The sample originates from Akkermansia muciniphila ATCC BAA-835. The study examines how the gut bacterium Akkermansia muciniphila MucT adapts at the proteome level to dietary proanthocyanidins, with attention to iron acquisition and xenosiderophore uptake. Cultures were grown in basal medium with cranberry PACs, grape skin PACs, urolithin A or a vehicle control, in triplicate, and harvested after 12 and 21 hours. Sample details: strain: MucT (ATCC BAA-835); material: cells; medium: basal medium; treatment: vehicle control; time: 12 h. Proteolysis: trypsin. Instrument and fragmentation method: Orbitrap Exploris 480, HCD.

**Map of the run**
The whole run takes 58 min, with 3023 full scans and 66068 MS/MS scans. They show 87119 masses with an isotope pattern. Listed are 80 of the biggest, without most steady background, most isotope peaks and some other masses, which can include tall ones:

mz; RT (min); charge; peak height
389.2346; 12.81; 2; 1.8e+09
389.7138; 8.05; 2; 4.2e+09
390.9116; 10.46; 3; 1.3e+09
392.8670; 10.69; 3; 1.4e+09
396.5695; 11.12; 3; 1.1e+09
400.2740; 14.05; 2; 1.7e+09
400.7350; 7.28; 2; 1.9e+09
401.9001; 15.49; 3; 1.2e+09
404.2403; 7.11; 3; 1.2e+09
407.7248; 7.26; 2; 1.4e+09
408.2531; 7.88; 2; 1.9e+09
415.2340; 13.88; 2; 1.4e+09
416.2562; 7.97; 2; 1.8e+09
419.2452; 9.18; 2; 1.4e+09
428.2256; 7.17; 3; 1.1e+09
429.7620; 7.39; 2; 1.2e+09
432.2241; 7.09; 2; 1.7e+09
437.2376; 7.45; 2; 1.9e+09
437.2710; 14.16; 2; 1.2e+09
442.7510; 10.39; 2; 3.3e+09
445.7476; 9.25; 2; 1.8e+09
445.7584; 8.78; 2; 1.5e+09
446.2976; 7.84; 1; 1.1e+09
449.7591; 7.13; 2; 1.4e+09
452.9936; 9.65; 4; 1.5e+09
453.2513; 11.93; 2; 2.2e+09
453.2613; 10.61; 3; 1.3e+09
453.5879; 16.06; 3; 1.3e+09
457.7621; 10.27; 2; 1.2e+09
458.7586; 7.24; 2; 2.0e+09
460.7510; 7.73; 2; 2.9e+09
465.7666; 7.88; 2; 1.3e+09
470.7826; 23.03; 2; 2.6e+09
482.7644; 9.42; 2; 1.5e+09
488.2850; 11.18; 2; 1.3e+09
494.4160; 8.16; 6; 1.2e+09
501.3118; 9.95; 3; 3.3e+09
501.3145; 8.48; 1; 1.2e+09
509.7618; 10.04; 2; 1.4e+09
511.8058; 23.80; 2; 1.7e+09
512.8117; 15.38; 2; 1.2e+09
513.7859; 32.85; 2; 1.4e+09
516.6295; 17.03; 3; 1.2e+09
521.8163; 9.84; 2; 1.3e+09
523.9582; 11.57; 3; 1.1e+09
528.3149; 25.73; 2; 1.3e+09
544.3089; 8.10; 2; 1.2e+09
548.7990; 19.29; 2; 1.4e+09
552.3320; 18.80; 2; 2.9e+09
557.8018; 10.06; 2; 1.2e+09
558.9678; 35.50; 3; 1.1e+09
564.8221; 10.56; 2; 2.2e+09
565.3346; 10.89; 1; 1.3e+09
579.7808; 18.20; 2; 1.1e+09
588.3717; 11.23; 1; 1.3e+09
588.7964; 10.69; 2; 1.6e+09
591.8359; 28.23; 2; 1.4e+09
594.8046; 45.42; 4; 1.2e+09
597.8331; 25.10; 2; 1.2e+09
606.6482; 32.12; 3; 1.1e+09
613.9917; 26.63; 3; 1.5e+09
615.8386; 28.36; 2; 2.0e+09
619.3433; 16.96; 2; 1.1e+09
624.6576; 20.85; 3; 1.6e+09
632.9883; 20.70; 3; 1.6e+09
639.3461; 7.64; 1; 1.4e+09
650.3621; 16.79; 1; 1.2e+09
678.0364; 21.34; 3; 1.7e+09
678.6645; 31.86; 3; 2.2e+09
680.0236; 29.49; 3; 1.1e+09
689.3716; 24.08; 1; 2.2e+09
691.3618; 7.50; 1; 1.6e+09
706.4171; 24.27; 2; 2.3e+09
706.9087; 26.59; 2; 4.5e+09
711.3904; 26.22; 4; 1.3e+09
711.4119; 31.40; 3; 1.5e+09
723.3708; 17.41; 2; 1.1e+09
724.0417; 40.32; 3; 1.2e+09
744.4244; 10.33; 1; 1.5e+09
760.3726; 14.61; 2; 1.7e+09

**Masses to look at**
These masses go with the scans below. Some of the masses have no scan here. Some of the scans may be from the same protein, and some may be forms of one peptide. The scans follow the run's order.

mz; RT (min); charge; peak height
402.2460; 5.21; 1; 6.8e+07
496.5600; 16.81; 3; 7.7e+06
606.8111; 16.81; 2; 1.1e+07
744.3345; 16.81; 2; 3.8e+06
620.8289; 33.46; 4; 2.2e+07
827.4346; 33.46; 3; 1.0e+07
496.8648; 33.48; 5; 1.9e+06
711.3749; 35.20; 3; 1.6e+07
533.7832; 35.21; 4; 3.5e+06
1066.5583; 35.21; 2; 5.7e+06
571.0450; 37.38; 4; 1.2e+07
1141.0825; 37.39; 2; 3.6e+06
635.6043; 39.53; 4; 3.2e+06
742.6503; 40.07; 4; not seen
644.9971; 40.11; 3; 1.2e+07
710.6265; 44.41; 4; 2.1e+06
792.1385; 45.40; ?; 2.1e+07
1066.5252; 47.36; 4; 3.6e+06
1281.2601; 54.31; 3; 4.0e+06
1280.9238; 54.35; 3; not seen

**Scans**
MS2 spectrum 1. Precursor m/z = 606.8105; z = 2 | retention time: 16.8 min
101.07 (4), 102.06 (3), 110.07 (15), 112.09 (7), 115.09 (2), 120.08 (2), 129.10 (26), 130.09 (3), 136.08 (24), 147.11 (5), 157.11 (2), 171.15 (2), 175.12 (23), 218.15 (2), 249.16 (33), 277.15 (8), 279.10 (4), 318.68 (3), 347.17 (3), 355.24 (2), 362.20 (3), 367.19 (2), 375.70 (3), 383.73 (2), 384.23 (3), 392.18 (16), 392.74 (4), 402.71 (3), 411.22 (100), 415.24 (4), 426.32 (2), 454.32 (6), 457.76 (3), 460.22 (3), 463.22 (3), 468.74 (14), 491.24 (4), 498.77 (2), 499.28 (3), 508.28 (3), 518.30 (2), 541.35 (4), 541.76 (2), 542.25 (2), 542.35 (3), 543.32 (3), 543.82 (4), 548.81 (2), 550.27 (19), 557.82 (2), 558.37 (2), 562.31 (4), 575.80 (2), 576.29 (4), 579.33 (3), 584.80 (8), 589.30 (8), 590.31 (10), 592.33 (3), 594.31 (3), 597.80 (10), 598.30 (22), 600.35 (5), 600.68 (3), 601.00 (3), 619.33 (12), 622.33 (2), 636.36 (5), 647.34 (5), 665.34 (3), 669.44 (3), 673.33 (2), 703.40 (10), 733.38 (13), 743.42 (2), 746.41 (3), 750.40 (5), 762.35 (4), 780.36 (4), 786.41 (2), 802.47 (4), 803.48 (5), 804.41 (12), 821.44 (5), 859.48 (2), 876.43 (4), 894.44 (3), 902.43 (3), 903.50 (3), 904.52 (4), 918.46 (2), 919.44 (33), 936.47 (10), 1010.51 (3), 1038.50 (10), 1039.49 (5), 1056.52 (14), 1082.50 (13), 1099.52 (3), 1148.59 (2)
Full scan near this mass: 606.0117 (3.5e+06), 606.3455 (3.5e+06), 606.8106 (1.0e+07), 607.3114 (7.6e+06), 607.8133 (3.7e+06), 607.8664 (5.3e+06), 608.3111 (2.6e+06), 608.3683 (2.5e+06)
Proposed peptide: no peptide assigned
Several fragments fit a peptide of similar m/z: RVVVSKDETVIVEGSAK, 3+, precursor 606.01. Ions: y1 147.11, y2 218.15, b3 355.24, y4 362.20, b4 454.32, y5 491.24, y6 590.31, b6 669.44, y7 703.40

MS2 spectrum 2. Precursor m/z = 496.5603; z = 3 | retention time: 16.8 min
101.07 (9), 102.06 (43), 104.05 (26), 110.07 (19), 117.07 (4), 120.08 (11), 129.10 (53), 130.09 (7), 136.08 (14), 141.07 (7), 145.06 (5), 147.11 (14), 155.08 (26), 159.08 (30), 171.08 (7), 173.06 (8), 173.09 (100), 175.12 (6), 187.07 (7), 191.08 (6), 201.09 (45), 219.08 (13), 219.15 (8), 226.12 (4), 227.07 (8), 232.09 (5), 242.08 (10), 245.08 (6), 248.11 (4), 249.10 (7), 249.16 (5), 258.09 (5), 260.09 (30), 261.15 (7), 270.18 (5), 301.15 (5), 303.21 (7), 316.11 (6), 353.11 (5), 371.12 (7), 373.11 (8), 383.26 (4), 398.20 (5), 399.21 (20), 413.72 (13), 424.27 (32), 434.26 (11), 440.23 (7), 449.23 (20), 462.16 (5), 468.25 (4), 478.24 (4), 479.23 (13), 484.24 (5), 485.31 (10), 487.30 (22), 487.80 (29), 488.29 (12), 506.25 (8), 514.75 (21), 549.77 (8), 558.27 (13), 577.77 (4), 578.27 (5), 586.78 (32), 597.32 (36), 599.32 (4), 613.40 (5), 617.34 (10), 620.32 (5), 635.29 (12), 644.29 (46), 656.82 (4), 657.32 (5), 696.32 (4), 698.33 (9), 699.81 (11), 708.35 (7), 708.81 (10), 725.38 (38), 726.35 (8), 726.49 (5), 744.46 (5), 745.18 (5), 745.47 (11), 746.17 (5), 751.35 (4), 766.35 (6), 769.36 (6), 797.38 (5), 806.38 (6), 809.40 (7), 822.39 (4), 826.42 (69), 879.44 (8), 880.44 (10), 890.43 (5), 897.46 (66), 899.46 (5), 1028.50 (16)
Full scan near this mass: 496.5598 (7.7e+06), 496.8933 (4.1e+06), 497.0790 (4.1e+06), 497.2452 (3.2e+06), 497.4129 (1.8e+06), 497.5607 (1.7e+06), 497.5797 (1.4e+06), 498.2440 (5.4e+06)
Proposed peptide: AEDGSMATQYMRK
Estimated confidence: 99%
Protein: Alpha-glucan phosphorylase (Amuc_0235, B2UMC9)
Explained peaks:
mz,ion
147.11,y1
303.21,y2
434.26,y3
597.32,y4
725.38,y5
826.42,y6
413.72,y6 2+
897.46,y7
449.23,y7 2+
1028.50,y8
514.75,y8 2+
558.27,y9 2+
586.78,y10 2+
644.29,y11 2+
708.81,y12 2+
201.09,b2
316.11,b3
129.10,y1-H2O
130.09,y1-NH3
708.35,y5-NH3
809.40,y6-NH3
880.44,y7-NH3
440.23,y7-H2O 2+
577.77,y10-H2O 2+
578.27,y10-NH3 2+
635.29,y11-H2O 2+
699.81,y12-H2O 2+
173.09,a2
117.07,int GS-CO
145.06,int GS
173.06,int DG
191.08,int SM-CO
219.08,int SM
227.07,int ED-H2O
242.08,int DGS-H2O
245.08,int ED
260.09,int DGS
301.15,int ATQ
101.07,imm Q
102.06,imm E
104.05,imm M
136.08,imm Y

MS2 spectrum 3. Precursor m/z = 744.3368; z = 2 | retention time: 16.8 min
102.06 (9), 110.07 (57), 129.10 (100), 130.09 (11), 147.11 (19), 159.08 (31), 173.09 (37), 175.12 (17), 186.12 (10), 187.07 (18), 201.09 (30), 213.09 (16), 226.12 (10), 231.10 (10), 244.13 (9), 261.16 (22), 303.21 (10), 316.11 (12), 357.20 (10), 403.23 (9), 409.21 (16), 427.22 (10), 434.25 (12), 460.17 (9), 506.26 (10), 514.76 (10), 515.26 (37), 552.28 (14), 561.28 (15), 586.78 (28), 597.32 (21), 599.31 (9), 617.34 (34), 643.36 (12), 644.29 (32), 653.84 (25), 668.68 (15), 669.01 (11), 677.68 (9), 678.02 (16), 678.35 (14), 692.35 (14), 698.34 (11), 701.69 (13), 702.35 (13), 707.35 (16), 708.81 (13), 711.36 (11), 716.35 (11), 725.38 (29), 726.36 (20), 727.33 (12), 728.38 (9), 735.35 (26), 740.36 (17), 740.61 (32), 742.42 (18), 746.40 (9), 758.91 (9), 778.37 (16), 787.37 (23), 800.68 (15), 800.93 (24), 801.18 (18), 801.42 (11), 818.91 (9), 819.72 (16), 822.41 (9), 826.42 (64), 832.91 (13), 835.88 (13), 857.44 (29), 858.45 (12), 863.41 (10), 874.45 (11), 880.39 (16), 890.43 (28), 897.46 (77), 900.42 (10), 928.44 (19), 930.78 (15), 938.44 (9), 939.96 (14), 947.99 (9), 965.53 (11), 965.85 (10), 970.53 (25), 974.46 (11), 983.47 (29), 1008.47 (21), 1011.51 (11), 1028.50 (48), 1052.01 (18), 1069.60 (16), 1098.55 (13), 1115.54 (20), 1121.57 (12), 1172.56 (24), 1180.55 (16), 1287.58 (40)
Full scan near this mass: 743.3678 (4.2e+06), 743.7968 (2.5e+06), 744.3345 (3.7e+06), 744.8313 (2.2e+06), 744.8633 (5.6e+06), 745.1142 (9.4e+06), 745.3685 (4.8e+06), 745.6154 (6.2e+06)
The same neutral mass as scan 2, in a different charge state and at about the same time. Recurring here: scan 2's y5, y6, y7, y8, y8 2+, y10 2+, y11 2+ and y12 2+.
Proposed peptide: AEDGSMATQYMRK
Estimated confidence: 99%
Protein: Alpha-glucan phosphorylase (Amuc_0235, B2UMC9)
Explained peaks:
mz,ion
147.11,y1
303.21,y2
434.25,y3
597.32,y4
725.38,y5
826.42,y6
897.46,y7
1028.50,y8
514.76,y8 2+
1115.54,y9
1172.56,y10
586.78,y10 2+
1287.58,y11
644.29,y11 2+
708.81,y12 2+
201.09,b2
316.11,b3
460.17,b5
129.10,y1-H2O
130.09,y1-NH3
173.09,a2
102.06,imm E

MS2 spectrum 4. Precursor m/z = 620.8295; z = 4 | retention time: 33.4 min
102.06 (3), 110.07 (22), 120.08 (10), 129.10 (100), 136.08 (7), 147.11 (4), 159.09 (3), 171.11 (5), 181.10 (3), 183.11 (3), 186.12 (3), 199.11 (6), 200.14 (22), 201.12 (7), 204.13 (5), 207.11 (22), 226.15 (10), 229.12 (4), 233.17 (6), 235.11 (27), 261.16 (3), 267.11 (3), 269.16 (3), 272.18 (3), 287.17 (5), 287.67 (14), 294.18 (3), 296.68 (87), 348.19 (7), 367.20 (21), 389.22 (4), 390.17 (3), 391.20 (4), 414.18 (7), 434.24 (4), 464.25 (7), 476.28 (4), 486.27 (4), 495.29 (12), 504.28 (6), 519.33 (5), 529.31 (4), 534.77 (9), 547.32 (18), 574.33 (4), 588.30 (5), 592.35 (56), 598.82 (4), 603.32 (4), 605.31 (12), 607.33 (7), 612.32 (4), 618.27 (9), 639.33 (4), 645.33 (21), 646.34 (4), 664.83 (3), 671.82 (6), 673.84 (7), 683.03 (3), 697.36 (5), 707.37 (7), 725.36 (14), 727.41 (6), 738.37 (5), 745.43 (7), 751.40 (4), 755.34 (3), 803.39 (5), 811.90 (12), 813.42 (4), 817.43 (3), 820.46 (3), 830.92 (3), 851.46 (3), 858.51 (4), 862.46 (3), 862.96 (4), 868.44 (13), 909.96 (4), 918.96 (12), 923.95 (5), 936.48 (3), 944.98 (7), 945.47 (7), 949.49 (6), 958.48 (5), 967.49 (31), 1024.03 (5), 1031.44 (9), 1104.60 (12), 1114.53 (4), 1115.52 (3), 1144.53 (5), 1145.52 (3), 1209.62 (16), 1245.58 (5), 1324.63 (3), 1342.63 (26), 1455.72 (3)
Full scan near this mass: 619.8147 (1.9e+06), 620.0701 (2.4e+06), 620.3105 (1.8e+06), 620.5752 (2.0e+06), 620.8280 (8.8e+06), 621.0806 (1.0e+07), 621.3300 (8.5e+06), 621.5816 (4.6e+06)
Proposed peptide: AKSFLPTIFEHPYEIDPKYGK
Estimated confidence: 99%
Protein: Alpha-glucan phosphorylase (Amuc_0235, B2UMC9)
Explained peaks:
mz,ion
147.11,y1
204.13,y2
367.20,y3
495.29,y4
592.35,y5
296.68,y5 2+
707.37,y6
820.46,y7
949.49,y8
1209.62,y10
605.31,y10 2+
673.84,y11 2+
738.37,y12 2+
811.90,y13 2+
868.44,y14 2+
918.96,y15 2+
967.49,y16 2+
645.33,y16 3+
1024.03,y17 2+
683.03,y17 3+
200.14,b2
287.17,b3
434.24,b4
547.32,b5
745.43,b7
858.51,b8
830.92,b14 2+
944.98,b16 2+
129.10,y1-H2O
186.12,y2-H2O
664.83,y11-H2O 2+
803.39,y13-NH3 2+
909.96,y15-H2O 2+
958.48,y16-H2O 2+
183.11,b2-NH3
269.16,b3-H2O
529.31,b5-H2O
727.41,b7-H2O
519.33,a5
171.11,int PT-CO
181.10,int PT-H2O
199.11,int PT
201.12,int ID-CO
207.11,int SF-CO
226.15,int PK
229.12,int ID
233.17,int FL-CO
235.11,int SF
261.16,int FL
267.11,int EH
348.19,int SFL
389.22,int PKY
390.17,int PYE
414.18,int FEH
588.30,int PTIFE
725.36,int PTIFEH
102.06,imm E
110.07,imm H
120.08,imm F
136.08,imm Y

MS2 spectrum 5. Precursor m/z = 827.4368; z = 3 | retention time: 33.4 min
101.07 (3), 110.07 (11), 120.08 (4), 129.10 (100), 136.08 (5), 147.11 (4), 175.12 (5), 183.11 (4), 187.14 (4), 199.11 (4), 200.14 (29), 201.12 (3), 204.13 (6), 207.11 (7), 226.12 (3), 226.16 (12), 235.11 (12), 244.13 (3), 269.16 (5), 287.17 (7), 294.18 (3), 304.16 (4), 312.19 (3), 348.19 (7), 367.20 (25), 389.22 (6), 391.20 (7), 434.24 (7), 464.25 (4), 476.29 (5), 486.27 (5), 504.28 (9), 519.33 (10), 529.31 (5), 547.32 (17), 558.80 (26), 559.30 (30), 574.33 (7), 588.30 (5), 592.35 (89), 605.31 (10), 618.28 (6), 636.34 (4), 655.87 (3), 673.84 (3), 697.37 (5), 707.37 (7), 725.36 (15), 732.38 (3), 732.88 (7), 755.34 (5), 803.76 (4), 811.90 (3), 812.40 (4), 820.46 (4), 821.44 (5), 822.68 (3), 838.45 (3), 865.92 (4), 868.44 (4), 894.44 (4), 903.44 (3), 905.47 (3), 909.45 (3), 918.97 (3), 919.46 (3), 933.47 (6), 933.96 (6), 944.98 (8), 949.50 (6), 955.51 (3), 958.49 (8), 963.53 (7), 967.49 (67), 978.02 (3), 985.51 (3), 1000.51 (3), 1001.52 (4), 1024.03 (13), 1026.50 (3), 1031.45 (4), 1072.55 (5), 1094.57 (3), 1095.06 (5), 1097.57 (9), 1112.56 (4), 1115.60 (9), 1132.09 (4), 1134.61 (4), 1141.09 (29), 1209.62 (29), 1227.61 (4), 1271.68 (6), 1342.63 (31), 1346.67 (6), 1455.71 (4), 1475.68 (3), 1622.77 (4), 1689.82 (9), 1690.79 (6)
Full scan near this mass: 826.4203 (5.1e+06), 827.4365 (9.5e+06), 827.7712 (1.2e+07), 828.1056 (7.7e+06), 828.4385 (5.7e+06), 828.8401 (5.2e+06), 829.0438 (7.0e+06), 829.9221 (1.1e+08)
The same neutral mass as scan 4, at another charge and at about the same time. The peaks in common include scan 4's y10, y10 2+, y11 2+, y13 2+, y14 2+, y15 2+, y16 2+ and y17 2+.
Proposed peptide: AKSFLPTIFEHPYEIDPKYGK
Estimated confidence: 99%
Protein: Alpha-glucan phosphorylase (Amuc_0235, B2UMC9)
Explained peaks:
mz,ion
147.11,y1
204.13,y2
367.20,y3
592.35,y5
707.37,y6
820.46,y7
949.50,y8
1112.56,y9
1209.62,y10
605.31,y10 2+
1346.67,y11
673.84,y11 2+
1622.77,y13
811.90,y13 2+
868.44,y14 2+
918.97,y15 2+
967.49,y16 2+
1024.03,y17 2+
1097.57,y18 2+
1141.09,y19 2+
803.76,y20 3+
200.14,b2
287.17,b3
434.24,b4
547.32,b5
1134.61,b10
1271.68,b11
636.34,b11 2+
944.98,b16 2+
129.10,y1-H2O
958.49,y16-H2O 2+
1132.09,y19-H2O 2+
183.11,b2-NH3
269.16,b3-H2O
529.31,b5-H2O
558.80,b10-H2O 2+
559.30,b10-NH3 2+
519.33,a5
821.44,parent-H2O 3+
199.11,int PT
207.11,int SF-CO
226.16,int PK
235.11,int SF
294.18,int LPT-H2O
312.19,int LPT
348.19,int SFL
389.22,int PKY
476.29,int KSFL
588.30,int PTIFE
618.28,int PYEID
725.36,int PTIFEH
110.07,imm H
120.08,imm F
136.08,imm Y
812.40,y13 2+ isotope

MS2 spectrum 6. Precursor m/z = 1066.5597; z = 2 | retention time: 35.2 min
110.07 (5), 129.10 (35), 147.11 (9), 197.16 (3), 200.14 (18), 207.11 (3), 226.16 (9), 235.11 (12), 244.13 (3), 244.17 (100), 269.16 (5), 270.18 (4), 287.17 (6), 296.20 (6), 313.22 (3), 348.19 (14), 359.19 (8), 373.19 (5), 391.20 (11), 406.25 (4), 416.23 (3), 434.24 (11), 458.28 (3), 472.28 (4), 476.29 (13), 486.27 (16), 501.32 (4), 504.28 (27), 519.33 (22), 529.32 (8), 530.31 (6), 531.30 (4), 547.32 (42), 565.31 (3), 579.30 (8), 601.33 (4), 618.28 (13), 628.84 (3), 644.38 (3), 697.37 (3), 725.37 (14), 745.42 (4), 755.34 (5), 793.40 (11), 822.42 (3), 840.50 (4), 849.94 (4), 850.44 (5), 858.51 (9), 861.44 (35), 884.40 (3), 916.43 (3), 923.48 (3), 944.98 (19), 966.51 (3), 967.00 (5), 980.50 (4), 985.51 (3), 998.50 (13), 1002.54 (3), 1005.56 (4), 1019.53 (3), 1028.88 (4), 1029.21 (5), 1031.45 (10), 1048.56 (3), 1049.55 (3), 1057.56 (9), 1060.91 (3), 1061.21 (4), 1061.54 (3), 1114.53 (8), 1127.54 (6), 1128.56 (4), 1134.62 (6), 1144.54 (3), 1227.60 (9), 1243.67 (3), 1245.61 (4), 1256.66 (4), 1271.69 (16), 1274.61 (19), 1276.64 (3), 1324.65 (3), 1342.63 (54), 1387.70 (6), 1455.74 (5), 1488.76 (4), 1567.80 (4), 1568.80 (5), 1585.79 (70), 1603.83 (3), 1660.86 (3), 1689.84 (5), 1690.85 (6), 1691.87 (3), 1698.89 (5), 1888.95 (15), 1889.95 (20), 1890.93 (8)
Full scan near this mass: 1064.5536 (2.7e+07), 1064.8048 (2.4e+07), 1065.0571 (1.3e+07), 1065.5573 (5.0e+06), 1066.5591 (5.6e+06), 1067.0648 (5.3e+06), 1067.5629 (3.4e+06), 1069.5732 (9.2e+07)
Against scan 5, this peptide measures about 348.18 Da lighter. The peaks in common include scan 5's b2, b3, b4, b5, b10, b11, b16 2+ and y1. Shifted by that mass: that scan's y5 to 244.17 (y2 here), y6 to 359.19 (y3 here), y7 to 472.28 (y4 here), y8 to 601.33 (y5 here), y10 to 861.44 (y7 here).
Proposed peptide: AKSFLPTIFEHPYEIDPK
Estimated confidence: 99%
Protein: Alpha-glucan phosphorylase (Amuc_0235, B2UMC9)
Explained peaks:
mz,ion
147.11,y1
244.17,y2
359.19,y3
472.28,y4
601.33,y5
861.44,y7
998.50,y8
1127.54,y9
1274.61,y10
1387.70,y11
1585.79,y13
793.40,y13 2+
1698.89,y14
849.94,y14 2+
923.48,y15 2+
967.00,y16 2+
200.14,b2
287.17,b3
434.24,b4
547.32,b5
644.38,b6
745.42,b7
858.51,b8
1134.62,b10
1271.69,b11
1660.86,b14
1888.95,b16
944.98,b16 2+
129.10,y1-H2O
226.16,y2-H2O
980.50,y8-H2O
1567.80,y13-H2O
269.16,b3-H2O
416.23,b4-H2O
529.32,b5-H2O
840.50,b8-H2O
822.42,b14-NH3 2+
406.25,a4
519.33,a5
1057.56,parent-H2O 2+
207.11,int SF-CO
235.11,int SF
348.19,int SFL
476.29,int KSFL
618.28,int PYEID
725.37,int PTIFEH
110.07,imm H
850.44,y14 2+ isotope
1568.80,y13-H2O isotope
1889.95,b16 isotope

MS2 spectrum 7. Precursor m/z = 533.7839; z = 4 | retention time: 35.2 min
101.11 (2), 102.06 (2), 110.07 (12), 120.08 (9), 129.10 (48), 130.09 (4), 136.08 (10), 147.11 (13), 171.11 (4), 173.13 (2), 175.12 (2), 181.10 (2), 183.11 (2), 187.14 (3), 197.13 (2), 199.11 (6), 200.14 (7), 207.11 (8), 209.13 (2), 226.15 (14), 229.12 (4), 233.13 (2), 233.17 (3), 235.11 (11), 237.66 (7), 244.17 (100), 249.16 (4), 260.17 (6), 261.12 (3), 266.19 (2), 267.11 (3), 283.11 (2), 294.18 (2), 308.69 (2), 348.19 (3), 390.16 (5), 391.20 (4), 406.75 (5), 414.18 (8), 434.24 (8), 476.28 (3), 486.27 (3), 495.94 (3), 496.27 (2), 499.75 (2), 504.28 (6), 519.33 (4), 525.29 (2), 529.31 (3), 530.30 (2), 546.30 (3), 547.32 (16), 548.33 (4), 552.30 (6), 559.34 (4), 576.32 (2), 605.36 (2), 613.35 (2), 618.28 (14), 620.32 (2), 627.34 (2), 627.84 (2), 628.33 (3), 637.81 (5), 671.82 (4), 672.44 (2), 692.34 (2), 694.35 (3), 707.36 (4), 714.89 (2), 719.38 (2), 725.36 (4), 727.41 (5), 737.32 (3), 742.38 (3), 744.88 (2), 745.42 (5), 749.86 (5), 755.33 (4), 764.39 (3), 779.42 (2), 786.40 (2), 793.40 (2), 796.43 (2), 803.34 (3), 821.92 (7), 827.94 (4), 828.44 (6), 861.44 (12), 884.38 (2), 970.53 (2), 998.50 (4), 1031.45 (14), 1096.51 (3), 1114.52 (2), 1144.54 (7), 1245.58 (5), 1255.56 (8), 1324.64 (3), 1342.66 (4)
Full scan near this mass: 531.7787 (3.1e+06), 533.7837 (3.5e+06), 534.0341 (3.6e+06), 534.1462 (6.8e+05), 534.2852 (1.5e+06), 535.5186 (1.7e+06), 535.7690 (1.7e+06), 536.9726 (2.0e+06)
Same neutral mass as scan 6, at another charge and at about the same time. Shared peaks include scan 6's b4, b5, b7, y1, y2, y7, y8 and y13 2+.
Proposed peptide: AKSFLPTIFEHPYEIDPK
Estimated confidence: 99%
Protein: Alpha-glucan phosphorylase (Amuc_0235, B2UMC9)
Explained peaks:
mz,ion
147.11,y1
244.17,y2
764.39,y6
861.44,y7
998.50,y8
499.75,y8 2+
637.81,y10 2+
694.35,y11 2+
793.40,y13 2+
200.14,b2
434.24,b4
547.32,b5
745.42,b7
129.10,y1-H2O
130.09,y1-NH3
226.15,y2-H2O
183.11,b2-NH3
529.31,b5-H2O
530.30,b5-NH3
727.41,b7-H2O
627.84,b11-NH3 2+
821.92,b14-H2O 2+
519.33,a5
171.11,int PT-CO
181.10,int PT-H2O
199.11,int PT
207.11,int SF-CO
229.12,int ID
233.13,int PY-CO
235.11,int SF
261.12,int PY
267.11,int EH
348.19,int SFL
390.16,int PYE
414.18,int FEH
476.28,int KSFL
618.28,int PYEID
725.36,int PTIFEH
101.11,imm K
102.06,imm E
110.07,imm H
120.08,imm F
136.08,imm Y

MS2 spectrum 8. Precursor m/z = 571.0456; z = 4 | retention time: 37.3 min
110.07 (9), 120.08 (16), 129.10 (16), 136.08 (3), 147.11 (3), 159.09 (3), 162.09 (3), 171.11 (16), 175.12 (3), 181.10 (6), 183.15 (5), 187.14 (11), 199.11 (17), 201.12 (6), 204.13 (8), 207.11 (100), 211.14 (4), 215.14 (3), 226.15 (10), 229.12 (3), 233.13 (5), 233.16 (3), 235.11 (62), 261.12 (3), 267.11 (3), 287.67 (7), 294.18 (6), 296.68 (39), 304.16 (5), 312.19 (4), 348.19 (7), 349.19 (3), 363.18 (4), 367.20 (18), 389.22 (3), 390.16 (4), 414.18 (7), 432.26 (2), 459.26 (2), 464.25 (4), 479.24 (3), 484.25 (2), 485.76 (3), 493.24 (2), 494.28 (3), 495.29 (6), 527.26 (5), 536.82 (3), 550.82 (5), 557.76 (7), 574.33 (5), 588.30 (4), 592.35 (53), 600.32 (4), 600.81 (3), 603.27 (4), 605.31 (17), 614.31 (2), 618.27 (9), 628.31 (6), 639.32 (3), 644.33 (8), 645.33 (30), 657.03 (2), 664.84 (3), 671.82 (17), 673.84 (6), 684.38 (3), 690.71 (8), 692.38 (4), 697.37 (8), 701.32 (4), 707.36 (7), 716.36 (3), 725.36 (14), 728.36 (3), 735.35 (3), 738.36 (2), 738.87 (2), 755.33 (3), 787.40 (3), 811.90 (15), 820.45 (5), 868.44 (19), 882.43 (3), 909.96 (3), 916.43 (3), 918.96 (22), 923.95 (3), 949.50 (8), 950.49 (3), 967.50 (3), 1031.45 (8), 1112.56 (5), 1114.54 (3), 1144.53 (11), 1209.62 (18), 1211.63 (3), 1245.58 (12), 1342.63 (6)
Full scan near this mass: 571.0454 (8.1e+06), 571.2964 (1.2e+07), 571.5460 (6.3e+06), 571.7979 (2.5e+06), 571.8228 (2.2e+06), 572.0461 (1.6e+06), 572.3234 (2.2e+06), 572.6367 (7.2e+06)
Against scan 5, the neutral mass is about 199.14 Da lighter. Shared peaks include scan 5's y9, y10, y10 2+, y11 2+, y13 2+, y14 2+, y15 2+ and y16 2+. Moved by the same mass: scan 5's b4 to 235.11 (b2 here), b5 to 348.19 (b3 here).
Proposed peptide: SFLPTIFEHPYEIDPKYGK
Estimated confidence: 99%
Protein: Alpha-glucan phosphorylase (Amuc_0235, B2UMC9)
Explained peaks:
mz,ion
147.11,y1
204.13,y2
367.20,y3
495.29,y4
592.35,y5
296.68,y5 2+
820.45,y7
949.50,y8
1112.56,y9
1209.62,y10
605.31,y10 2+
673.84,y11 2+
738.36,y12 2+
811.90,y13 2+
868.44,y14 2+
918.96,y15 2+
967.50,y16 2+
645.33,y16 3+
484.25,y16 4+
235.11,b2
348.19,b3
129.10,y1-H2O
664.84,y11-H2O 2+
909.96,y15-H2O 2+
207.11,a2
171.11,int PT-CO
181.10,int PT-H2O
183.15,int LP-CO
187.14,int TI-CO
199.11,int PT
211.14,int LP
215.14,int TI
226.15,int PK
233.13,int PY-CO
261.12,int PY
267.11,int EH
294.18,int LPT-H2O
312.19,int LPT
389.22,int PKY
390.16,int PYE
414.18,int FEH
459.26,int FLPT
527.26,int IFEH
588.30,int PTIFE
618.27,int PYEID
725.36,int PTIFEH
110.07,imm H
120.08,imm F
136.08,imm Y

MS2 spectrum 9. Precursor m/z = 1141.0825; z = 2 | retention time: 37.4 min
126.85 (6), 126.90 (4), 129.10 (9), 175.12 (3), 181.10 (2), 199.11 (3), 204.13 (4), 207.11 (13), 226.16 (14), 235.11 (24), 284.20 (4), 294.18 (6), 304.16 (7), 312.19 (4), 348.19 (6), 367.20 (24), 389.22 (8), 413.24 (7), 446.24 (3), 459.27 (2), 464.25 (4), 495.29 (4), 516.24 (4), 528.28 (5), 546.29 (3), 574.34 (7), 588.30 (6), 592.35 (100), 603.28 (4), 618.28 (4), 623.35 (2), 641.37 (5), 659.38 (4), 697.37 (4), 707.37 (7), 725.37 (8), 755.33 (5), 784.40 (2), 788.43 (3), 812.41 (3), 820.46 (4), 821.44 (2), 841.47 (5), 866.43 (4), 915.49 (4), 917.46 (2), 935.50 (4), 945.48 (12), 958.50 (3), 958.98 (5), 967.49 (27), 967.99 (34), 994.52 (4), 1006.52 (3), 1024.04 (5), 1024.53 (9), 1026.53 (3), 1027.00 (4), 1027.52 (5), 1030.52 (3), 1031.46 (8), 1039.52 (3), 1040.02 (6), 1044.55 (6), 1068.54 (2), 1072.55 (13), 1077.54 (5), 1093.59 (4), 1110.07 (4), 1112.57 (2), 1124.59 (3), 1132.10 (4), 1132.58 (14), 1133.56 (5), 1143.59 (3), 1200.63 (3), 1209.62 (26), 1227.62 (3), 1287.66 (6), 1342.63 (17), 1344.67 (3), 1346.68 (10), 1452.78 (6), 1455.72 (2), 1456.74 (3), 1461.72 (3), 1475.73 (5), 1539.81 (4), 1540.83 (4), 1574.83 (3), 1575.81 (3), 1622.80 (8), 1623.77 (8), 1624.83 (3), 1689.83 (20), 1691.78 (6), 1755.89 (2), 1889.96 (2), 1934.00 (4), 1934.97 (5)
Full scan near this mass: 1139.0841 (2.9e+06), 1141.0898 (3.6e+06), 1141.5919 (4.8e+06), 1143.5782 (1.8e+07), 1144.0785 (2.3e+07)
The same neutral mass as scan 8, at another charge and at about the same time. Shared peaks include that scan's y2, y3, y4, y5, y7, y9, y10 and y16 2+.
Proposed peptide: SFLPTIFEHPYEIDPKYGK
Estimated confidence: 99%
Protein: Alpha-glucan phosphorylase (Amuc_0235, B2UMC9)
Explained peaks:
mz,ion
204.13,y2
367.20,y3
495.29,y4
592.35,y5
707.37,y6
820.46,y7
1112.57,y9
1209.62,y10
1346.68,y11
1475.73,y12
1622.80,y13
1934.00,y16
967.49,y16 2+
1024.04,y17 2+
235.11,b2
348.19,b3
546.29,b5
659.38,b6
935.50,b8
1072.55,b9
1461.72,b12
1689.83,b14
1039.52,b17 2+
129.10,y1-H2O
958.50,y16-H2O 2+
958.98,y16-NH3 2+
528.28,b5-H2O
641.37,b6-H2O
788.43,b7-H2O
917.46,b8-H2O
1030.52,b17-H2O 2+
207.11,a2
1132.10,parent-H2O 2+
1132.58,parent-NH3 2+
181.10,int PT-H2O
199.11,int PT
226.16,int PK
294.18,int LPT-H2O
312.19,int LPT
389.22,int PKY
446.24,int PKYG
618.28,int PYEID
725.37,int PTIFEH
967.99,y16 2+ isotope
1040.02,b17 2+ isotope
Likely also present: IGIEITDSPYVVTNMRIMTK, 2+, precursor 1141.10. Ions: b3 284.20, b4 413.24, y8 994.52, y9 1093.59, y12 1452.78, y13 1539.81, y15 1755.89

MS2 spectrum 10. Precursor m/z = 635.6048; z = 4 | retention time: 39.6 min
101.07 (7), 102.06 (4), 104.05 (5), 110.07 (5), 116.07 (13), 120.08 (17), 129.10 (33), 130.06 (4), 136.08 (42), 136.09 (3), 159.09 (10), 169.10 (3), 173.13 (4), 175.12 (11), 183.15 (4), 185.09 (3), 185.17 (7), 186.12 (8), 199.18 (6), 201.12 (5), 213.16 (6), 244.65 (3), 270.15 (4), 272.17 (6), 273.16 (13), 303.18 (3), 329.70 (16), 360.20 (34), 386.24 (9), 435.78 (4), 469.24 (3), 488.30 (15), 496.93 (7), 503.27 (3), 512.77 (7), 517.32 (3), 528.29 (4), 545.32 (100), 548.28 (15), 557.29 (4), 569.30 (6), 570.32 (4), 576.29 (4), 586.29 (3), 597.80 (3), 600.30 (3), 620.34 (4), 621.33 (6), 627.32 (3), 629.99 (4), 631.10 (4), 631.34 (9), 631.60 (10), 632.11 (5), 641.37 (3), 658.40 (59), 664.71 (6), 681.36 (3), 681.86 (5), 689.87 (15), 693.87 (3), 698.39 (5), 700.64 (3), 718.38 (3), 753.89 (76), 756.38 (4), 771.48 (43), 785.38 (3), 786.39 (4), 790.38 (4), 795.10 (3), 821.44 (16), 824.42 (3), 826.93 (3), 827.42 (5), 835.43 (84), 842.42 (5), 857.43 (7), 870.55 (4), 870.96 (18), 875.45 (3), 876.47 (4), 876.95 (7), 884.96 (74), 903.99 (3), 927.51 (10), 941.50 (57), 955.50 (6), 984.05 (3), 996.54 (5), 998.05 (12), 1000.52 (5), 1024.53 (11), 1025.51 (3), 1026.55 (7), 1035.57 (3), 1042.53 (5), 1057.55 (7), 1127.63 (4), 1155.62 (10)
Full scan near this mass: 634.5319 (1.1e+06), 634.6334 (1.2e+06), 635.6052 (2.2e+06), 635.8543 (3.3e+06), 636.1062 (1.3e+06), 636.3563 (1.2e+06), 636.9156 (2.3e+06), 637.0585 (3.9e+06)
Proposed peptide: RLYDANGFTRIAQYVLLGKGGAR
Estimated confidence: 99%
Protein: Alpha-glucan phosphorylase (Amuc_0235, B2UMC9)
Explained peaks:
mz,ion
175.12,y1
303.18,y3
360.20,y4
488.30,y5
244.65,y5 2+
545.32,y6
273.16,y6 2+
658.40,y7
329.70,y7 2+
771.48,y8
386.24,y8 2+
870.55,y9
435.78,y9 2+
517.32,y10 2+
664.71,y19 3+
795.10,y22 3+
548.28,b4
790.38,b7
597.80,b10 2+
689.87,b12 2+
753.89,b13 2+
835.43,b14 2+
884.96,b15 2+
941.50,b16 2+
998.05,b17 2+
1026.55,b18 2+
528.29,y6-NH3
641.37,y7-NH3
681.36,b12-NH3 2+
631.10,parent-H2O 4+
631.34,parent-NH3 4+
185.17,int VL-CO
186.12,int GK
213.16,int VL
101.07,imm Q
120.08,imm F
136.08,imm Y
631.60,parent-NH3 4+ isotope

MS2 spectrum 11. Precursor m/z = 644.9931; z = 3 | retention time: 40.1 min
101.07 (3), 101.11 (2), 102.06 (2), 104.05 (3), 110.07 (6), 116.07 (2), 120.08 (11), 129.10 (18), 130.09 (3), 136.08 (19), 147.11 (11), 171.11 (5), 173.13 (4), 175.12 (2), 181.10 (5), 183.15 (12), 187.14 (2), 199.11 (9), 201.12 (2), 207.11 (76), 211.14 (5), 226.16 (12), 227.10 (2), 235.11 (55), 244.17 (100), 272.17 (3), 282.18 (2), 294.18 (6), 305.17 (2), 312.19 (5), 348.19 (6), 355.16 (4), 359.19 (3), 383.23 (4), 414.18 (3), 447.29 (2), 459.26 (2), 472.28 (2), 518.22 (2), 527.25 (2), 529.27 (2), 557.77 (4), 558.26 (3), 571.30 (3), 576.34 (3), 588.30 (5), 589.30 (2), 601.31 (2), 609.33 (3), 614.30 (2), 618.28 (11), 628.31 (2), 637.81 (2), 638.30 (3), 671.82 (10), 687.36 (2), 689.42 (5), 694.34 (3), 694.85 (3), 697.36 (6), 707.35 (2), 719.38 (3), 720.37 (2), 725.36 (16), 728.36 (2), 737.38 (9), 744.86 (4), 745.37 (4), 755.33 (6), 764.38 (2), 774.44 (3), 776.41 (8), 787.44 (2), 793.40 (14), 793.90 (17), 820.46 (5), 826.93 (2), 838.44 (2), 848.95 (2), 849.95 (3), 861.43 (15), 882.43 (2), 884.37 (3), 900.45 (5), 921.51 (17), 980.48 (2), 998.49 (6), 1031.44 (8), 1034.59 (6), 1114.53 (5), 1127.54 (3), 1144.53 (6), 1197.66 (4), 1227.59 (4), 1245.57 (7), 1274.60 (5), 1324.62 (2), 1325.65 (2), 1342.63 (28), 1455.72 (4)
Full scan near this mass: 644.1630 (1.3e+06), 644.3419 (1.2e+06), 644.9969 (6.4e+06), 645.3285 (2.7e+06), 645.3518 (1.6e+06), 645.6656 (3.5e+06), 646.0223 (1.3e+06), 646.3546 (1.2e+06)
Compared with scan 6, this peptide measures about 199.15 Da lighter. The peaks in common include that scan's y4, y5, y7, y8, y9, y10, y13 2+ and y14 2+.
Proposed peptide: SFLPTIFEHPYEIDPK
Estimated confidence: 90%
Protein: Alpha-glucan phosphorylase (Amuc_0235, B2UMC9)
Explained peaks:
mz,ion
147.11,y1
244.17,y2
359.19,y3
472.28,y4
601.31,y5
764.38,y6
861.43,y7
998.49,y8
1127.54,y9
1274.60,y10
637.81,y10 2+
694.34,y11 2+
744.86,y12 2+
793.40,y13 2+
529.27,y13 3+
849.95,y14 2+
235.11,b2
348.19,b3
129.10,y1-H2O
130.09,y1-NH3
226.16,y2-H2O
980.48,y8-H2O
207.11,a2
171.11,int PT-CO
181.10,int PT-H2O
199.11,int PT
294.18,int LPT-H2O
312.19,int LPT
414.18,int FEH
459.26,int FLPT
588.30,int PTIFE
618.28,int PYEID
725.36,int PTIFEH
101.11,imm K
102.06,imm E
110.07,imm H
120.08,imm F
136.08,imm Y
638.30,y10 2+ isotope
793.90,y13 2+ isotope
Likely also present: PIATPEQYITMLETAKK, 3+, precursor 645.35. Ions: b2 211.14, b3 282.18, b4 383.23, y4 447.29, b6 609.33, b7 737.38, y7 820.46, b8 900.45, y8 921.51, y9 1034.59

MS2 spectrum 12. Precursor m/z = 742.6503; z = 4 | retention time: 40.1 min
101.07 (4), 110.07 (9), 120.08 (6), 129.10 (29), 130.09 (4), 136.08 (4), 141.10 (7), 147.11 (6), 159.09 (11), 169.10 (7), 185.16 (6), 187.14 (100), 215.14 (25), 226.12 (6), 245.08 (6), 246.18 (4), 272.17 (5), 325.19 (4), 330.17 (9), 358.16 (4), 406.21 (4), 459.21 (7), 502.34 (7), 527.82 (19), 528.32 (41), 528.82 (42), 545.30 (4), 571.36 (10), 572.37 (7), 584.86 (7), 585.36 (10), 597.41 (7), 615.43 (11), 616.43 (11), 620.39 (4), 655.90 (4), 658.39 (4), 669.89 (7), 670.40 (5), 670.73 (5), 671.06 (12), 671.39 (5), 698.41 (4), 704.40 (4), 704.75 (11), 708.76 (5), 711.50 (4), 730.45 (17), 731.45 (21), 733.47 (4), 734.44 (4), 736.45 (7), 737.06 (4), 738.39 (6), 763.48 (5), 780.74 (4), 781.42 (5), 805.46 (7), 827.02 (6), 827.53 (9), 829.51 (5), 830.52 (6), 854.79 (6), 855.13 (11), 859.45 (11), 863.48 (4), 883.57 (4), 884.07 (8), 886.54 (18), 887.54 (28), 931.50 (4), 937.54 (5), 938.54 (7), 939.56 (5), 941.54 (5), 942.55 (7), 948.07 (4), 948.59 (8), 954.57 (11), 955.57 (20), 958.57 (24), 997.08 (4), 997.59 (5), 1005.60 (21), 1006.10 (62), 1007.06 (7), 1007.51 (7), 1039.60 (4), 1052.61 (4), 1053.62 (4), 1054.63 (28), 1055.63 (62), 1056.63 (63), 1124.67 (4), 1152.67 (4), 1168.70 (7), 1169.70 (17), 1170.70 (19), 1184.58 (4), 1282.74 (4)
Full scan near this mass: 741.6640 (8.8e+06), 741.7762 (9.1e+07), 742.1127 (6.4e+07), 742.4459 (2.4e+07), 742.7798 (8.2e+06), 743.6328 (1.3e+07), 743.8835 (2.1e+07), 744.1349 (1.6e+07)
Proposed peptide: KNYPFLEDHNIKFLIHVCGAPVWVK
Estimated confidence: 60%
Could also be: something else, probability 40%
Protein: Alpha-glucan phosphorylase (Amuc_0235, B2UMC9), if the peptide is right
Explained peaks:
mz,ion
147.11,y1
246.18,y2
859.45,y8
854.79,y22 3+
406.21,b3
780.74,b20 3+
129.10,y1-H2O
130.09,y1-NH3
226.12,b2-NH3
738.39,parent-NH3 4+
110.07,imm H
120.08,imm F
136.08,imm Y
159.09,imm W
855.13,y22 3+ isotope
Likely also present: TIDELKKLNLPAGVDITIRI, 3+, precursor 741.44. Ions: b2 215.14, b3 330.17, b4 459.21, y4 502.34, y6 730.45, y8 886.54, y10 1054.63, b10 1168.70

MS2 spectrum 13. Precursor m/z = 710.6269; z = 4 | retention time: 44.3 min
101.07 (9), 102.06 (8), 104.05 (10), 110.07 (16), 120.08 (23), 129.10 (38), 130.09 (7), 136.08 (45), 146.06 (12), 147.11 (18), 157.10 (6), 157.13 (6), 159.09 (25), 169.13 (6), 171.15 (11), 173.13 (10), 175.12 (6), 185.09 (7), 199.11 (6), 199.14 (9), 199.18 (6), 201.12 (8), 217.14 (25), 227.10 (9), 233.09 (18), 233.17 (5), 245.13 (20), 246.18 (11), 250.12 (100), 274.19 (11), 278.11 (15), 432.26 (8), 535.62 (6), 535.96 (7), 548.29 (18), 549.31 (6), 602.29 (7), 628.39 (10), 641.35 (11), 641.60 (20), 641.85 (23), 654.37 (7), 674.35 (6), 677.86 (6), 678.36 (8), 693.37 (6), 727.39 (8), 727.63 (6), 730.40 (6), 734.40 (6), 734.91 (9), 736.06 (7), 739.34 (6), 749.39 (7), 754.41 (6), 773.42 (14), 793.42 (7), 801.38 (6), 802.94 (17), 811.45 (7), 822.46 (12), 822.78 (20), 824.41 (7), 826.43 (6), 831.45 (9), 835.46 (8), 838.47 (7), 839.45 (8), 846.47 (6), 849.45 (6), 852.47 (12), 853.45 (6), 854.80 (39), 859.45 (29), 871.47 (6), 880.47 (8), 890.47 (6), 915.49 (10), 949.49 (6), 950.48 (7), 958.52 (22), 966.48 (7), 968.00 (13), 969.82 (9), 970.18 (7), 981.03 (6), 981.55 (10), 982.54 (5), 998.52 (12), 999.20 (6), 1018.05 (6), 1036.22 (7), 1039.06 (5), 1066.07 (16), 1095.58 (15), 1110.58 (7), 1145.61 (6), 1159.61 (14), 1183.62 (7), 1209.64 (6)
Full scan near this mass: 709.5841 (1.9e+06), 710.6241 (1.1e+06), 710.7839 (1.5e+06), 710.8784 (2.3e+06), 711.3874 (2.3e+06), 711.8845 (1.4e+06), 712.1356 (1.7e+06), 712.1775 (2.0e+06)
Proposed peptide: NYPFLEDHNIKFLIHVCGAPVWVK
Estimated confidence: 99%
Protein: Alpha-glucan phosphorylase (Amuc_0235, B2UMC9)
Explained peaks:
mz,ion
147.11,y1
246.18,y2
432.26,y3
628.39,y5
859.45,y8
958.52,y9
1095.58,y10
548.29,y10 2+
734.91,y13 2+
654.37,y17 3+
773.42,y20 3+
854.80,y22 3+
641.35,y22 4+
278.11,b2
129.10,y1-H2O
130.09,y1-NH3
250.12,a2
602.29,int PFLED
739.34,int PFLEDH
102.06,imm E
110.07,imm H
120.08,imm F
136.08,imm Y
159.09,imm W
641.60,y22 4+ isotope
641.85,y22 4+ 2nd isotope

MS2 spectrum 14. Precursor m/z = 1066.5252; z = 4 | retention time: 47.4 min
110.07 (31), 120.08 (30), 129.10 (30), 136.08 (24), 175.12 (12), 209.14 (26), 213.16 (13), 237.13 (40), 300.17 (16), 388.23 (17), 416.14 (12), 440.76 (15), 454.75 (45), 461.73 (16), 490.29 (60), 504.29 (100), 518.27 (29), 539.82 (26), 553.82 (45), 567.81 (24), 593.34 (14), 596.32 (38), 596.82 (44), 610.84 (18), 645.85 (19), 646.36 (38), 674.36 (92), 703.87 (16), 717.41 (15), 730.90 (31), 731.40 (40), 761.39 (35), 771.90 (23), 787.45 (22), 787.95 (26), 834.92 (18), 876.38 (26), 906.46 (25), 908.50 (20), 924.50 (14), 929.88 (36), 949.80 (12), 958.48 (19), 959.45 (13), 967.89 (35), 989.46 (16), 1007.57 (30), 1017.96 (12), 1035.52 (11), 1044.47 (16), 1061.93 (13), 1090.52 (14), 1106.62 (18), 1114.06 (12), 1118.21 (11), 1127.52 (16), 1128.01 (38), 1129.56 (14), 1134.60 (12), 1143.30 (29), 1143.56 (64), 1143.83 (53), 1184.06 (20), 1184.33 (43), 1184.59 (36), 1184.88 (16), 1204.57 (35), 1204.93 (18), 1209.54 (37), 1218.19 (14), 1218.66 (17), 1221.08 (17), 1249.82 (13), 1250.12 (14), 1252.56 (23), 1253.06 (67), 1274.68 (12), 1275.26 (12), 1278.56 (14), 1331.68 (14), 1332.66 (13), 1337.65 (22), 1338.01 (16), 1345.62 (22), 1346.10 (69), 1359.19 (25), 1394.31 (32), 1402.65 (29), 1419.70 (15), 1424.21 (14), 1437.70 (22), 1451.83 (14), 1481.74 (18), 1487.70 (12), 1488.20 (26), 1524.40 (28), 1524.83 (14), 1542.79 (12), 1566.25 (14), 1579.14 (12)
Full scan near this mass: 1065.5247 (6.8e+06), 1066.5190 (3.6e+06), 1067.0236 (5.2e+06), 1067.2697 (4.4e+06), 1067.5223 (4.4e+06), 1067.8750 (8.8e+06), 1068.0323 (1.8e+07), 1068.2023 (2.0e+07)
Proposed peptide: SAHDLRQNLVGVGILWSYGYYNQIRAEDGSMATQYMR
Estimated confidence: 90%
Protein: Alpha-glucan phosphorylase (Amuc_0235, B2UMC9)
Explained peaks:
mz,ion
175.12,y1
1044.47,y9
1127.52,y19 2+
1252.56,y21 2+
1345.62,y22 2+
461.73,b8 2+
1035.52,b9
518.27,b9 2+
1134.60,b10
567.81,b10 2+
596.32,b11 2+
645.85,b12 2+
674.36,b13 2+
730.90,b14 2+
787.45,b15 2+
110.07,imm H
136.08,imm Y
596.82,b11 2+ isotope
731.40,b14 2+ isotope
787.95,b15 2+ isotope
1253.06,y21 2+ isotope

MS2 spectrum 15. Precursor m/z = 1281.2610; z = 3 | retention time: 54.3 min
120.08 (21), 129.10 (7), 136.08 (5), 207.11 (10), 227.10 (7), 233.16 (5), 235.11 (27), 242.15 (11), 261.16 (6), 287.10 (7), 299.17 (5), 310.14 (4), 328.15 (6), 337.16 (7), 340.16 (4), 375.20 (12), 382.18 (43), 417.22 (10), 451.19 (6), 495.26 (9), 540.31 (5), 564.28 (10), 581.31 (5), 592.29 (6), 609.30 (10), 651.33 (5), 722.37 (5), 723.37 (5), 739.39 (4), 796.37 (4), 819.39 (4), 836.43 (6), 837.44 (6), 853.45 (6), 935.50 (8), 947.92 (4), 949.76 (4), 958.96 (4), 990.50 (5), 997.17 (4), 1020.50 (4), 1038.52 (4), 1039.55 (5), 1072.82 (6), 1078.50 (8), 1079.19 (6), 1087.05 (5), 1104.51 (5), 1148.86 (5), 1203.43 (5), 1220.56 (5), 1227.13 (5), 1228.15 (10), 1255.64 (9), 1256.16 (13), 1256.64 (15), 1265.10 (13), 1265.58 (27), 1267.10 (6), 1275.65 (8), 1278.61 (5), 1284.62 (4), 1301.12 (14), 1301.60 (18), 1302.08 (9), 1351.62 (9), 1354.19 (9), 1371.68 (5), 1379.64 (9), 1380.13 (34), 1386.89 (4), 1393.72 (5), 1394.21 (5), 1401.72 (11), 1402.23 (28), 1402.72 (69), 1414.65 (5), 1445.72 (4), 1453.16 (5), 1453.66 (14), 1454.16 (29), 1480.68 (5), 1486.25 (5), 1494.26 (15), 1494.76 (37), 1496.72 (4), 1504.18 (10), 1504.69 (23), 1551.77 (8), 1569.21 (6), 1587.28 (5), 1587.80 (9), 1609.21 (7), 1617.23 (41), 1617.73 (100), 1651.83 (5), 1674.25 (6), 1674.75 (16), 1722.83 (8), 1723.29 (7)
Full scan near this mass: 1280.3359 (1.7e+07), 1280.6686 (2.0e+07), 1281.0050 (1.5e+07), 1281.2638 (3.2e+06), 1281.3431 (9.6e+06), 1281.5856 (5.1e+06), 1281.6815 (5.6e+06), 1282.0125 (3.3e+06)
Proposed peptide: AYFLNPETFGTAPMFFLSTDLEEN(deam)DEESRNISR
Estimated confidence: 70%
Could also be: AYFLNPETFGTAPMFFLSTDLEENDEESRN(deam)ISR, probability 10%; something else, probability 20%
Too few site-determining ions to place the modification firmly.
Protein: Alpha-glucan phosphorylase (Amuc_0235, B2UMC9), if the peptide is right
Explained peaks for the leading candidate:
mz,ion
990.50,y8
1220.56,y10
796.37,y13 2+
947.92,y16 2+
1265.58,y21 2+
1351.62,y23 2+
1380.13,y24 2+
1453.66,y25 2+
1504.18,y26 2+
1617.23,y28 2+
1674.25,y29 2+
235.11,b2
382.18,b3
495.26,b4
609.30,b5
207.11,a2
581.31,a5
310.14,int PET-H2O
328.15,int PET
375.20,int FLN
120.08,imm F
136.08,imm Y
1454.16,y25 2+ isotope
1504.69,y26 2+ isotope
1617.73,y28 2+ isotope
1674.75,y29 2+ isotope

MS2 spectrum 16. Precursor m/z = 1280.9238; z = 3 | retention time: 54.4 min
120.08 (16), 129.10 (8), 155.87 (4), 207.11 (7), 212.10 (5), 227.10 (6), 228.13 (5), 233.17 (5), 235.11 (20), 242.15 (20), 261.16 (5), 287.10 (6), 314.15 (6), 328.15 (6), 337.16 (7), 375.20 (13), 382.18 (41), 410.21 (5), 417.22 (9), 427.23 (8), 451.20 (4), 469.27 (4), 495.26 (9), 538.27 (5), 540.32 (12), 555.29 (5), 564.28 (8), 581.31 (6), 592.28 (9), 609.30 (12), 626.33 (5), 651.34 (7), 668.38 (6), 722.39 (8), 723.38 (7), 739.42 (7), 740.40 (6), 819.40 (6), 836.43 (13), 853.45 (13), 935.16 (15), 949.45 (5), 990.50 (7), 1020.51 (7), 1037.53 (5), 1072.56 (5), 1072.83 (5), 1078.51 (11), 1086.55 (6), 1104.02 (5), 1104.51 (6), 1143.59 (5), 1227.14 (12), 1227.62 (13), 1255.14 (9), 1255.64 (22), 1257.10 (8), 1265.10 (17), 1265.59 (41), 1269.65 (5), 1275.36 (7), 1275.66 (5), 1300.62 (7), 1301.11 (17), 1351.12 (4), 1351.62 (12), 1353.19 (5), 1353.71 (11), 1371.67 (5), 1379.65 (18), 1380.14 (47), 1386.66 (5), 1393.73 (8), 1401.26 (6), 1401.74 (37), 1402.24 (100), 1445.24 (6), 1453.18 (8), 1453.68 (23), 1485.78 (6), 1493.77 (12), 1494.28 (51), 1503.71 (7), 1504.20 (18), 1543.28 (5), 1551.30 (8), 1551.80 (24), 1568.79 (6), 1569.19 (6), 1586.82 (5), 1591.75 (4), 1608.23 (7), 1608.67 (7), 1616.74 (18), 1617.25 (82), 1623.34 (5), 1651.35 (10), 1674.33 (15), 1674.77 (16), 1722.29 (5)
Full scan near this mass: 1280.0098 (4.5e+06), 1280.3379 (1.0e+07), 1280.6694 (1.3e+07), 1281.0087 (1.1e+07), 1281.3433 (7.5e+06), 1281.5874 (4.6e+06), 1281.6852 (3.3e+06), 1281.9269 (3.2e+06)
Proposed peptide: AYFLNPETFGTAPMFFLSTDLEENDEESRNISR
Estimated confidence: 90%
Protein: Alpha-glucan phosphorylase (Amuc_0235, B2UMC9)
Explained peaks:
mz,ion
990.50,y8
1265.10,y21 2+
1300.62,y22 2+
1351.12,y23 2+
1379.65,y24 2+
1453.18,y25 2+
1503.71,y26 2+
1616.74,y28 2+
235.11,b2
382.18,b3
495.26,b4
609.30,b5
1608.23,y28-NH3 2+
592.28,b5-NH3
207.11,a2
581.31,a5
120.08,imm F
1265.59,y21 2+ isotope
1351.62,y23 2+ isotope
1380.14,y24 2+ isotope
1453.68,y25 2+ isotope
1504.20,y26 2+ isotope

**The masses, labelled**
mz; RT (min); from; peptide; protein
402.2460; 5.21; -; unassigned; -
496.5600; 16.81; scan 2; AEDGSMATQYMRK; Alpha-glucan phosphorylase (B2UMC9)
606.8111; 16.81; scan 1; unassigned; -
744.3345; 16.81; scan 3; AEDGSMATQYMRK; Alpha-glucan phosphorylase (B2UMC9)
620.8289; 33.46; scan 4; AKSFLPTIFEHPYEIDPKYGK; Alpha-glucan phosphorylase (B2UMC9)
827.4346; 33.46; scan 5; AKSFLPTIFEHPYEIDPKYGK; Alpha-glucan phosphorylase (B2UMC9)
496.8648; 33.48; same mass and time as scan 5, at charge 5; AKSFLPTIFEHPYEIDPKYGK; Alpha-glucan phosphorylase (B2UMC9)
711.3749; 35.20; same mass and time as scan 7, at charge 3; AKSFLPTIFEHPYEIDPK; Alpha-glucan phosphorylase (B2UMC9)
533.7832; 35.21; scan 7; AKSFLPTIFEHPYEIDPK; Alpha-glucan phosphorylase (B2UMC9)
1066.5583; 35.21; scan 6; AKSFLPTIFEHPYEIDPK; Alpha-glucan phosphorylase (B2UMC9)
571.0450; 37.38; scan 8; SFLPTIFEHPYEIDPKYGK; Alpha-glucan phosphorylase (B2UMC9)
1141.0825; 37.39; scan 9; SFLPTIFEHPYEIDPKYGK; Alpha-glucan phosphorylase (B2UMC9)
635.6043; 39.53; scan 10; RLYDANGFTRIAQYVLLGKGGAR; Alpha-glucan phosphorylase (B2UMC9)
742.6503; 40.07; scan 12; KNYPFLEDHNIKFLIHVCGAPVWVK (uncertain); Alpha-glucan phosphorylase (B2UMC9), if the peptide is right
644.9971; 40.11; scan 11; SFLPTIFEHPYEIDPK; Alpha-glucan phosphorylase (B2UMC9)
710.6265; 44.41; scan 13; NYPFLEDHNIKFLIHVCGAPVWVK; Alpha-glucan phosphorylase (B2UMC9)
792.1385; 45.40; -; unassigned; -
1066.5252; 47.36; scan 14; SAHDLRQNLVGVGILWSYGYYNQIRAEDGSMATQYMR; Alpha-glucan phosphorylase (B2UMC9)
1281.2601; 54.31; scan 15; AYFLNPETFGTAPMFFLSTDLEEN(deam)DEESRNISR (uncertain); Alpha-glucan phosphorylase (B2UMC9), if the peptide is right
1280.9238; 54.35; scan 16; AYFLNPETFGTAPMFFLSTDLEENDEESRNISR; Alpha-glucan phosphorylase (B2UMC9)

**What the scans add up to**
- Scans 2, 3, 4, 5, 6, 7, 8, 9, 10, 11, 13, 14 and 16: 9 peptides of Alpha-glucan phosphorylase (Amuc_0235, B2UMC9). These scans cover residues 2-22 and 54-171 of its 554 residues. Scans 12 and 15 may belong here too.